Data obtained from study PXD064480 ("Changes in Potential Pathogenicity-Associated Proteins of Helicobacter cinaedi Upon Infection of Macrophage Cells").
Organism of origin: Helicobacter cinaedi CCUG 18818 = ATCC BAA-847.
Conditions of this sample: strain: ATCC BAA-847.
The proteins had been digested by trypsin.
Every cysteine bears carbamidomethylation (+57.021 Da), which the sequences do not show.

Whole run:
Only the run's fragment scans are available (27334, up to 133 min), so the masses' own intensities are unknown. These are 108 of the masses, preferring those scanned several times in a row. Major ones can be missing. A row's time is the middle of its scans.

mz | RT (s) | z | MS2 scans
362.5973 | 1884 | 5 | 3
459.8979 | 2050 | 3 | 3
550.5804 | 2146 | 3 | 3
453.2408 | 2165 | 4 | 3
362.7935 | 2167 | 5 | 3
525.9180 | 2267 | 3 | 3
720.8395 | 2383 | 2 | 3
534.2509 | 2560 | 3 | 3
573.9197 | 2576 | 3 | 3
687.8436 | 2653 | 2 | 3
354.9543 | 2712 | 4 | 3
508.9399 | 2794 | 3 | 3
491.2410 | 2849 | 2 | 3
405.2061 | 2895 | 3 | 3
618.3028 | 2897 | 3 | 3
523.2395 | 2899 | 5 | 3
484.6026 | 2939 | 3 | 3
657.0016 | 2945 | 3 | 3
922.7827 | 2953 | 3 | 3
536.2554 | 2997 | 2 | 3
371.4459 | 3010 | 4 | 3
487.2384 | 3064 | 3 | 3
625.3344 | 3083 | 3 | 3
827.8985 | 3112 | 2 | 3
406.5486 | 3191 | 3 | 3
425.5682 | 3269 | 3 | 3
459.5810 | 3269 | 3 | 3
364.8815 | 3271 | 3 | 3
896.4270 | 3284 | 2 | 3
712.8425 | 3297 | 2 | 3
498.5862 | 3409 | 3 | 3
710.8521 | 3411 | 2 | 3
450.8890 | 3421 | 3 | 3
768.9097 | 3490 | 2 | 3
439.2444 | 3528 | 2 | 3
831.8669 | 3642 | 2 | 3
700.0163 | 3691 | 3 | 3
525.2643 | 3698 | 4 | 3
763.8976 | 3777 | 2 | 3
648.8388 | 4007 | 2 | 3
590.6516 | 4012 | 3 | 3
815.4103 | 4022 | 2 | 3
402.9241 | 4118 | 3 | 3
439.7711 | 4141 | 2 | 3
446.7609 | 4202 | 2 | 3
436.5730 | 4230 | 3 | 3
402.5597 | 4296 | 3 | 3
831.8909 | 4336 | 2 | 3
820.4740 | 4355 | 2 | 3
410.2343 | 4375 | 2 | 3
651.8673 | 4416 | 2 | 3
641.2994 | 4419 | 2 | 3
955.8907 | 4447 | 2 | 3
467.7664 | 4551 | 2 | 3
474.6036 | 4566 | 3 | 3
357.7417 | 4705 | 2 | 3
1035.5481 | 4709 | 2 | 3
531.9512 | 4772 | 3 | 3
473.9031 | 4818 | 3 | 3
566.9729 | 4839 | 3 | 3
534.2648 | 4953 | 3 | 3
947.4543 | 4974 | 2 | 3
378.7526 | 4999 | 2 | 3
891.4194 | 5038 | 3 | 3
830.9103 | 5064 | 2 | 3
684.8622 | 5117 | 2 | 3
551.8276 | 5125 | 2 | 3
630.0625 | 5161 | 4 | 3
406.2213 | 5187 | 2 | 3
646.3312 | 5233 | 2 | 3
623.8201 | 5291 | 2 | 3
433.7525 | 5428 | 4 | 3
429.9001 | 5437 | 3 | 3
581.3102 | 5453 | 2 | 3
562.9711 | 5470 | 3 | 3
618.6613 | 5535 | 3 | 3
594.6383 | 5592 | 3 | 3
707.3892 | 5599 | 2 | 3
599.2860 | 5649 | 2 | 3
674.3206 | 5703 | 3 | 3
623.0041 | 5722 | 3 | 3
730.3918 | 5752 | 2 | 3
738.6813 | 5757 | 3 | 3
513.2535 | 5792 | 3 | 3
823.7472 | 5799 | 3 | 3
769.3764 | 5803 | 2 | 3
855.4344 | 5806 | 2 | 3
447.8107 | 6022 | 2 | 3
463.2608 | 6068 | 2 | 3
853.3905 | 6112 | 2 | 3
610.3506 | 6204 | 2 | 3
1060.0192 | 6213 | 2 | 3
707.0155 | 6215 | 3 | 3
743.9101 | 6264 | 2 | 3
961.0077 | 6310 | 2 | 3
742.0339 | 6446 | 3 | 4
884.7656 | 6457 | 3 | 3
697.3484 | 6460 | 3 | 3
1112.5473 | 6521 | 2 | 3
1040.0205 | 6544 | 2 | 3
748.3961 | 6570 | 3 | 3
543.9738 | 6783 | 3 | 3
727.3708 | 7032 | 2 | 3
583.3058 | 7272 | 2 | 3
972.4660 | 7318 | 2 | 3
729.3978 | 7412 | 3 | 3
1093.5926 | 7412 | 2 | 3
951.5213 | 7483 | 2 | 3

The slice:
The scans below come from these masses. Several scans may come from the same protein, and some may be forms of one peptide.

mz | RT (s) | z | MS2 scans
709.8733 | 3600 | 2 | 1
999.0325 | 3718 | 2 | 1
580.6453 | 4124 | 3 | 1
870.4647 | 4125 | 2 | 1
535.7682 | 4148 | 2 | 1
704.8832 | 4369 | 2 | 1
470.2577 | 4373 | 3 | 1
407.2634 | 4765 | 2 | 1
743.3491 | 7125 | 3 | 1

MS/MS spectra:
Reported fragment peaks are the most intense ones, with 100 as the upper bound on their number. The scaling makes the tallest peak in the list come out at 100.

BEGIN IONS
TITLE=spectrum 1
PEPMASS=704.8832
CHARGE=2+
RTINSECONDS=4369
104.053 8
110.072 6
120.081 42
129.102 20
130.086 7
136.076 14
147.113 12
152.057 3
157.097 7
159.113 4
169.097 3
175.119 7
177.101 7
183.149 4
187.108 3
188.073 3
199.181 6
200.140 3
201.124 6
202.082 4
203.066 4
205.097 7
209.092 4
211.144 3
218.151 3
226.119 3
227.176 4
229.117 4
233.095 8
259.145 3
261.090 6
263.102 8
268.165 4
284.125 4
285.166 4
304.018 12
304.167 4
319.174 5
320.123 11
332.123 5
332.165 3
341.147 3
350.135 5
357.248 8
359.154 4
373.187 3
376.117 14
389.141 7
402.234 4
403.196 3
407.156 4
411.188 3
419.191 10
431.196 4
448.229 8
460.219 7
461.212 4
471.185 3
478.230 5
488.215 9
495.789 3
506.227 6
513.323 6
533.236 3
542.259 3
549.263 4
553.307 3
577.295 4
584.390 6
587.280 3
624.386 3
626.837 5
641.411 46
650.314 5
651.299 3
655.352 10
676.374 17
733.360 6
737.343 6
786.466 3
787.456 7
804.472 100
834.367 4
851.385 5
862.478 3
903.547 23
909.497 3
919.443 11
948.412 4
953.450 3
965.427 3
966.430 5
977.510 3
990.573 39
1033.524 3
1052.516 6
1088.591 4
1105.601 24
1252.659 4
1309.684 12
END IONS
Peak assignments: y1 147.113; y3 357.248; y5 584.390; y6 641.411; y7 804.472; y8 903.547; y9 990.573; y9²⁺ 495.789; y10 1105.601; y10²⁺ 553.307; y11 1252.659; y11²⁺ 626.837; y12 1309.684; y12²⁺ 655.352; b2 157.097; b3 304.167; b4 419.191; b5 506.227; b10 1052.516; y1-NH3 130.086; y6-NH3 624.386; y7-NH3 787.456; y10-NH3 1088.591; b5-H2O 488.215; b6-H2O 587.280; a2 129.102; a5 478.230; int SV-CO 159.113; int SV-H2O 169.097; int GF-CO 177.101; int PL-CO 183.149; int SV 187.108; int DS 203.066; int GF 205.097; int PL 211.144; int FD 263.102; int GAR 285.166; int GFD 320.123; int FDS-H2O 332.123; int FDS 350.135; int GFDS 407.156; int YGAR 448.229; imm. F 120.081; imm. Y 136.076
Best match: VGFDSVYGARPLK
Confidence: 99%
Runners-up: nothing close
Source protein: Chaperone protein ClpB (clpA, A0AAI8MLV8)
Likely interfering peptide: SNAM[Oxidation]LAQVEALNNSTTESGR [z=3] - y1 175.119; b2 202.082; y3 319.174; b5 533.236; y5 549.263; y6 650.314; y7 737.343; y8 851.385; y9 965.427

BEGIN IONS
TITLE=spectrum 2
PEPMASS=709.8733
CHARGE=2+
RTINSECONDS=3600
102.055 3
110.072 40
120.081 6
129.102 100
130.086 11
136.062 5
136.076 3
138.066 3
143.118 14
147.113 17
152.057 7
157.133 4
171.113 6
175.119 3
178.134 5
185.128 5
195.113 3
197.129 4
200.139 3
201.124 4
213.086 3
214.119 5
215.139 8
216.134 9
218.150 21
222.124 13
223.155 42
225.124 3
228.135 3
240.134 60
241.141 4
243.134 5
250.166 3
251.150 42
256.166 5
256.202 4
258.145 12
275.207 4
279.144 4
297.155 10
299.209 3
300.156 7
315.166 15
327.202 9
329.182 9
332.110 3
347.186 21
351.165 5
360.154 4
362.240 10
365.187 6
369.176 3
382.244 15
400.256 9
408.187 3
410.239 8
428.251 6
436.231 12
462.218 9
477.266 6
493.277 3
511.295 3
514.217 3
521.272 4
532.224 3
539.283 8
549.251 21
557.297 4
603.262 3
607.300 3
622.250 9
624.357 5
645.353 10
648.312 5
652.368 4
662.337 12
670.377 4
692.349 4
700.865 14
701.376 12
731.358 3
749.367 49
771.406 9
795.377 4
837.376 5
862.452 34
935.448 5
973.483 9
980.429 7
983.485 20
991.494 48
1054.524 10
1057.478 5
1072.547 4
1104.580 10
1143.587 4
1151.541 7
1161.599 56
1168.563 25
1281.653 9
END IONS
Peak assignments: y1 147.113; y2 218.150; y4 462.218; y5 549.251; y6 662.337; y7 749.367; y8 862.452; y9 991.494; y10 1104.580; y11 1161.599; y12²⁺ 645.353; b2 258.145; b3 315.166; b4 428.251; b5 557.297; b6 670.377; b10 1072.547; y1-H2O 129.102; y1-NH3 130.086; y2-H2O 200.139; y2-NH3 201.124; y3-H2O 329.182; y5-NH3 532.224; y7-H2O 731.358; y9-H2O 973.483; y11-H2O 1143.587; b2-H2O 240.134; b3-H2O 297.155; b4-H2O 410.239; b5-H2O 539.283; b6-H2O 652.368; a1 102.055; a4 400.256; prec-H2O²⁺ 700.865; int GI-CO 143.118; int GI 171.113; int IE-CO 215.139; int IE-H2O 225.124; int IE 243.134; int KGI 299.209; int GIE 300.156; int SDE 332.110
Best match: EKGIEISLSDEAK
Confidence: 99%
Runners-up: nothing close
Source protein: Chaperone protein ClpB (clpA, A0AAI8MLV8)

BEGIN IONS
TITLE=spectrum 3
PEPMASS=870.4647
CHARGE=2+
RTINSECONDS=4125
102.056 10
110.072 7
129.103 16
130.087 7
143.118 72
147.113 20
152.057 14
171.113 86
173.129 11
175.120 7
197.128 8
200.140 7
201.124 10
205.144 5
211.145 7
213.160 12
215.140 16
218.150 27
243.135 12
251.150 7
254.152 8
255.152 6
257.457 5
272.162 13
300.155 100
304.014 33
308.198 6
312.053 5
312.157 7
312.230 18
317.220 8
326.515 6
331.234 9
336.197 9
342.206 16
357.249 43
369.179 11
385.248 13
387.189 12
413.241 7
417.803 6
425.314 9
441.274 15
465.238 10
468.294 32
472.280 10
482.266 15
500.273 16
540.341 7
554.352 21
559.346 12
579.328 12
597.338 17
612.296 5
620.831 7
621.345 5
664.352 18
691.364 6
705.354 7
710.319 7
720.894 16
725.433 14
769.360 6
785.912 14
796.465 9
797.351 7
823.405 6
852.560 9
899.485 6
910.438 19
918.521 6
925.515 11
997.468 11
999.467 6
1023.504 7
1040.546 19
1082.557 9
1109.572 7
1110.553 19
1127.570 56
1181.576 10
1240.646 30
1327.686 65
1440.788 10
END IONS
Peak assignments: y1 147.113; y2 218.150; y3 331.234; y4 468.294; y5 597.338; y6 725.433; y7 796.465; y8 925.515; y9 1040.546; y10 1127.570; y11 1240.646; y11²⁺ 620.831; y12 1327.686; y12²⁺ 664.352; y13 1440.788; y13²⁺ 720.894; b2 171.113; b3 300.155; b4 413.241; b5 500.273; b13²⁺ 705.354; y1-H2O 129.103; y1-NH3 130.087; y2-H2O 200.140; y2-NH3 201.124; y5-H2O 579.328; y9-NH3 1023.504; y10-H2O 1109.572; y10-NH3 1110.553; b5-H2O 482.266; a2 143.118; a3 272.162; a4 385.248; a5 472.280; int IE-CO 215.140; int IE 243.135; int HI 251.150; imm. E 102.056; imm. H 110.072
Best match: GIEISLSDEAKEHIAK
Confidence: 99%
Runners-up: nothing close
Source protein: Chaperone protein ClpB (clpA, A0AAI8MLV8)

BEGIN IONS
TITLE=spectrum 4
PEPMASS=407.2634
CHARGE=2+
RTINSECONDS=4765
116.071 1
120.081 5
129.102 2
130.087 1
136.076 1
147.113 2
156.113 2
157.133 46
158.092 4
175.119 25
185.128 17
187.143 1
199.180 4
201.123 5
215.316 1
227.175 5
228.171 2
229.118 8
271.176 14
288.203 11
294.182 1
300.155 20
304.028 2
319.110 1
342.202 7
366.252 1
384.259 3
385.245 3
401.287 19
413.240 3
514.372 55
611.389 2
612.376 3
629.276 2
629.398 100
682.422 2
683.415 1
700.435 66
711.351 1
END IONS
Peak assignments: y1 175.119; y2 288.203; y3 401.287; y4 514.372; y5 629.398; y6 700.435; b2 185.128; b3 300.155; b4 413.240; y1-NH3 158.092; y2-NH3 271.176; y3-NH3 384.259; y5-H2O 611.389; y5-NH3 612.376; y6-H2O 682.422; y6-NH3 683.415; a2 157.133; a4 385.245; int LI-CO 199.180; int DL-CO 201.123; int LI 227.175; int DL 229.118; int DLI 342.202
Best match: LADLILR
Confidence: 99%
Runners-up: nothing close
Source protein: Chaperone protein ClpB (clpA, A0AAI8MLV8)

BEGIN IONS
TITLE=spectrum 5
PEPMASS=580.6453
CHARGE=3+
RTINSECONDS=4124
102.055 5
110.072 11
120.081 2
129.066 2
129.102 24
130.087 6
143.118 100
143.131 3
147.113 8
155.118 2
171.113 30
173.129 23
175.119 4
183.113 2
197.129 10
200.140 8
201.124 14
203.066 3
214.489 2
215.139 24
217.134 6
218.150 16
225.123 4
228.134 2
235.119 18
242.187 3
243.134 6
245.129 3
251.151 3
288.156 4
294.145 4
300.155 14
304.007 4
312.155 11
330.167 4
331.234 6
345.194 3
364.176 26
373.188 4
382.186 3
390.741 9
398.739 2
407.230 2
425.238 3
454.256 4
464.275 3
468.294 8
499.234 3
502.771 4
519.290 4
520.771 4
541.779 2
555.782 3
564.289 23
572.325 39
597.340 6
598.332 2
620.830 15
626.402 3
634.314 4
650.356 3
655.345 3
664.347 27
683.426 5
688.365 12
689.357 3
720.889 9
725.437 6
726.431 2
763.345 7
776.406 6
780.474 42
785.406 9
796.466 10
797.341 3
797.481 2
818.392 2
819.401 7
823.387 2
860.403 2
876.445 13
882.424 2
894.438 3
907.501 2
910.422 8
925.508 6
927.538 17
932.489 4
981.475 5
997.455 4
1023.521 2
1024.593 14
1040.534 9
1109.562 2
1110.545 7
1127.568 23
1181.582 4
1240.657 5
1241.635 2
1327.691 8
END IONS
The same neutral mass as scan 3, in a different charge state and at about the same time. Shared peaks include that scan's y8, y9, y10, y11, y11²⁺, y12, y12²⁺ and y13²⁺.
Peak assignments: y1 147.113; y2 218.150; y3 331.234; y4 468.294; y5 597.340; y6 725.437; y7 796.466; y7²⁺ 398.739; y8 925.508; y9 1040.534; y9²⁺ 520.771; y10 1127.568; y10²⁺ 564.289; y11 1240.657; y11²⁺ 620.830; y12 1327.691; y12²⁺ 664.347; y13²⁺ 720.889; y14²⁺ 785.406; b2 171.113; b3 300.155; y1-H2O 129.102; y1-NH3 130.087; y2-H2O 200.140; y2-NH3 201.124; y8-H2O 907.501; y8-H2O²⁺ 454.256; y9-NH3 1023.521; y10-H2O 1109.562; y10-NH3 1110.545; y10-NH3²⁺ 555.782; y12-H2O²⁺ 655.345; y14-H2O²⁺ 776.406; a2 143.118; int SD 203.066; int IE-CO 215.139; int IE-H2O 225.123; int IE 243.134; int HI 251.151; int SLS 288.156; int EIS-H2O 312.155; int EIS 330.167; imm. E 102.055; imm. H 110.072
Best match: GIEISLSDEAKEHIAK
Confidence: 99%
Runners-up: nothing close
Source protein: Chaperone protein ClpB (clpA, A0AAI8MLV8)

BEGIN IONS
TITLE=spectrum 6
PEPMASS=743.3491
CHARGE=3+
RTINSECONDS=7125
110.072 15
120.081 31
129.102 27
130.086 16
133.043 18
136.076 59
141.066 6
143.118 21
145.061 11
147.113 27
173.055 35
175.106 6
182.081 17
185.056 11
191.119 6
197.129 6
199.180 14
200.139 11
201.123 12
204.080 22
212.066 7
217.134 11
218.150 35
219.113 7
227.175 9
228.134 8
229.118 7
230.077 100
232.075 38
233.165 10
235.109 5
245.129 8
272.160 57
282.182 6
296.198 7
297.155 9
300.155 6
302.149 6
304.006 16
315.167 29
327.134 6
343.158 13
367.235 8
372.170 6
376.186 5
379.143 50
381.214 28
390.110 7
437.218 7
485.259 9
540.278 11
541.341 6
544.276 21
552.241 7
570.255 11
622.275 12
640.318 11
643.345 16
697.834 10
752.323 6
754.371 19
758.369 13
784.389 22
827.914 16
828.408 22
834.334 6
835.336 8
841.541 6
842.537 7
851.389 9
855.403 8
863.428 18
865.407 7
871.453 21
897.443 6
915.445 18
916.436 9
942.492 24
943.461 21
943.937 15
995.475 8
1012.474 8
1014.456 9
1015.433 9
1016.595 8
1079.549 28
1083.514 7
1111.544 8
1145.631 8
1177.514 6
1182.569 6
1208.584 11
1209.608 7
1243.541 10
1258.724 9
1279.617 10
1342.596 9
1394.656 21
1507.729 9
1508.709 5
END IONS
Peak assignments: none made
Best match: not identified

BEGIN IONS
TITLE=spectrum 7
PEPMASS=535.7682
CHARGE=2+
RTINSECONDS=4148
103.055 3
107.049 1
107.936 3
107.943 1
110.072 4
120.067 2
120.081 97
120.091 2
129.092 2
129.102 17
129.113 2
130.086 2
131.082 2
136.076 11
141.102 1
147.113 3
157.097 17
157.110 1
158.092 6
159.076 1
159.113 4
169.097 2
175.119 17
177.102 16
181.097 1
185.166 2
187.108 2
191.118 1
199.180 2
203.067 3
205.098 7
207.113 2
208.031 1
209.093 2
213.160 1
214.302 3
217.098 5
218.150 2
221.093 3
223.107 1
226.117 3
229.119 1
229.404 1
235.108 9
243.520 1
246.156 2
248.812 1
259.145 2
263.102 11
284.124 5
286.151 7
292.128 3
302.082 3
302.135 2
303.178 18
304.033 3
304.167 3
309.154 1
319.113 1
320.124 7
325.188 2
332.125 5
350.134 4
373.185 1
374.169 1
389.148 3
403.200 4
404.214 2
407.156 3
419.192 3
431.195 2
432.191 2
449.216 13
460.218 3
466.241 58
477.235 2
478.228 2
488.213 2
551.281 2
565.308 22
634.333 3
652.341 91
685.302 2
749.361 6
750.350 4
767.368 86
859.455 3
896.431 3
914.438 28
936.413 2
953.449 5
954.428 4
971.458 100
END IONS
Relative to scan 1, this peptide measures about 338.23 Da lighter. Shared peaks include that scan's b2, b3 and b4. Shifted by that mass: scan 1's y5 to 246.156 (y2 here), y6 to 303.178 (y3 here), y7 to 466.241 (y4 here), y8 to 565.308 (y5 here), y9 to 652.341 (y6 here).
Peak assignments: y1 175.119; y2 246.156; y3 303.178; y4 466.241; y5 565.308; y6 652.341; y7 767.368; y8 914.438; y9 971.458; b2 157.097; b3 304.167; b4 419.192; y1-H2O 157.110; y1-NH3 158.092; y4-NH3 449.216; y6-H2O 634.333; y7-H2O 749.361; y9-H2O 953.449; y9-NH3 954.428; b5-H2O 488.213; b7-H2O 750.350; a2 129.102; int SV-CO 159.113; int SV-H2O 169.097; int GF-CO 177.102; int SV 187.108; int DS 203.067; int GF 205.098; int YG 221.093; int FD-CO 235.108; int FD 263.102; int DSV-H2O 284.124; int YGA 292.128; int DSV 302.135; int GFD 320.124; int FDS-H2O 332.125; int FDS 350.134; int GFDS 407.156; imm. F 120.081; imm. R 129.113; imm. Y 136.076
Best match: VGFDSVYGAR
Confidence: 99%
Runners-up: nothing close
Source protein: Chaperone protein ClpB (clpA, A0AAI8MLV8)

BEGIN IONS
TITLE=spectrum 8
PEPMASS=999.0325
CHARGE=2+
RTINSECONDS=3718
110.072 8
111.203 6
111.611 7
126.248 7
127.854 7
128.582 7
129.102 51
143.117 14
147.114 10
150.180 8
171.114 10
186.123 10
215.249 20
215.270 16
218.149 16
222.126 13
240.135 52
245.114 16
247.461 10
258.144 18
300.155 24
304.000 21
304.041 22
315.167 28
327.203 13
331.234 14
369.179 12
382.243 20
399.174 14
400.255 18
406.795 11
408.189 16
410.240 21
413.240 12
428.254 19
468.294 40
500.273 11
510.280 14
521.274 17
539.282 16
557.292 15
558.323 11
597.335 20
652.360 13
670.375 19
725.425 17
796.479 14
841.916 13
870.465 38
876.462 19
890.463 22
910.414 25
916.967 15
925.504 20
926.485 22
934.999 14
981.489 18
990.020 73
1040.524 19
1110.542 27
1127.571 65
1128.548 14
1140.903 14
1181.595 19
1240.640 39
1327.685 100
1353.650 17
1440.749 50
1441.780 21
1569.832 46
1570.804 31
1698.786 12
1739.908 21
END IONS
Against scan 3, the neutral mass is about 257.14 Da heavier. Shared peaks include scan 3's y5, y6, y7, y8, y9, y10, y11 and y12. Shifted by that mass: scan 3's b2 to 428.254 (b4 here), b3 to 557.292 (b5 here), b4 to 670.375 (b6 here).
Peak assignments: y1 147.114; y2 218.149; y3 331.234; y4 468.294; y5 597.335; y6 725.425; y7 796.479; y8 925.504; y9 1040.524; y10 1127.571; y11 1240.640; y12 1327.685; y13 1440.749; y14 1569.832; y16 1739.908; y16²⁺ 870.465; b2 258.144; b3 315.167; b4 428.254; b5 557.292; b6 670.375; b16²⁺ 890.463; y1-H2O 129.102; y10-NH3 1110.542; b2-H2O 240.135; b4-H2O 410.240; b5-H2O 539.282; b6-H2O 652.360; b17-H2O²⁺ 916.967; a4 400.255; prec-H2O²⁺ 990.020; int GI-CO 143.117; int GI 171.114; int KG 186.123; int GIE 300.155; int GIEI 413.240; imm. H 110.072
Best match: EKGIEISLSDEAKEHIAK
Confidence: 99%
Runners-up: nothing close
Source protein: Chaperone protein ClpB (clpA, A0AAI8MLV8)

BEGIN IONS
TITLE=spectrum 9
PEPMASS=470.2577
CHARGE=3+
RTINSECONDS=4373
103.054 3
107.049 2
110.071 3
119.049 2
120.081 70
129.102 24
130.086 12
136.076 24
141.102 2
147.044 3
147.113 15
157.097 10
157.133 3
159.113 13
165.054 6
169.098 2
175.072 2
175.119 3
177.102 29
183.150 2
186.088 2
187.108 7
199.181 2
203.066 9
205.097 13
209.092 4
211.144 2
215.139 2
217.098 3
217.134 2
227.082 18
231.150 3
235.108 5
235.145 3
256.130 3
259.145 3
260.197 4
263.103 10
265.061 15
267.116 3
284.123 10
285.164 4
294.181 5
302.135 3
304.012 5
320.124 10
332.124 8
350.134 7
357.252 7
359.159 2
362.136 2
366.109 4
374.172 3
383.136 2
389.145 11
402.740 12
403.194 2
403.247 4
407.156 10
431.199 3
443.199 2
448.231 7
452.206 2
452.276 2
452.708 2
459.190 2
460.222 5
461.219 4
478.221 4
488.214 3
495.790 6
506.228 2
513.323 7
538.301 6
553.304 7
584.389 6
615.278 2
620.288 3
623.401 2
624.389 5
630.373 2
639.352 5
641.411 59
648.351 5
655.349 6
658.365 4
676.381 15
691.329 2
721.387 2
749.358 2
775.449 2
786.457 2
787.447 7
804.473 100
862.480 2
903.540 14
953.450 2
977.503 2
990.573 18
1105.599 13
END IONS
The same neutral mass as scan 1, at another charge and at about the same time. Shared peaks include that scan's y6, y7, y8, y9, y9²⁺, y10, y10²⁺ and y12²⁺.
Peak assignments: y1 147.113; y2 260.197; y3 357.252; y5 584.389; y6 641.411; y7 804.473; y7²⁺ 402.740; y8 903.540; y8²⁺ 452.276; y9 990.573; y9²⁺ 495.790; y10 1105.599; y10²⁺ 553.304; y12²⁺ 655.349; b2 157.097; b5 506.228; y1-NH3 130.086; y6-NH3 624.389; y7-NH3 787.447; b5-H2O 488.214; a2 129.102; int SV-CO 159.113; int SV-H2O 169.098; int DS-CO 175.072; int GF-CO 177.102; int PL-CO 183.150; int SV 187.108; int DS 203.066; int GF 205.097; int PL 211.144; int FD-CO 235.108; int FD 263.103; int DSV-H2O 284.123; int DSV 302.135; int GFD 320.124; int FDS-H2O 332.124; int FDS 350.134; int GFDS 407.156; int YGAR 448.231; imm. F 120.081; imm. Y 136.076
Best match: VGFDSVYGARPLK
Confidence: 99%
Runners-up: nothing close
Source protein: Chaperone protein ClpB (clpA, A0AAI8MLV8)

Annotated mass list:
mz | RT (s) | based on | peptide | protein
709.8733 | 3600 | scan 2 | EKGIEISLSDEAK | clpA
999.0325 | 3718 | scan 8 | EKGIEISLSDEAKEHIAK | clpA
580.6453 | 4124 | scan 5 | GIEISLSDEAKEHIAK | clpA
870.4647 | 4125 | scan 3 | GIEISLSDEAKEHIAK | clpA
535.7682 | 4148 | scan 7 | VGFDSVYGAR | clpA
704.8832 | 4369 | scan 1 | VGFDSVYGARPLK | clpA
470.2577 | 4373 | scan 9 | VGFDSVYGARPLK | clpA
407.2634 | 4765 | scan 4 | LADLILR | clpA
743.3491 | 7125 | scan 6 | unknown | -

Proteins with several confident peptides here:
- Scans 1, 2, 3, 4, 5, 7, 8 and 9: 6 peptides of Chaperone protein ClpB (clpA, A0AAI8MLV8). These scans cover residues 787-817 and 828-834 of its 861 residues.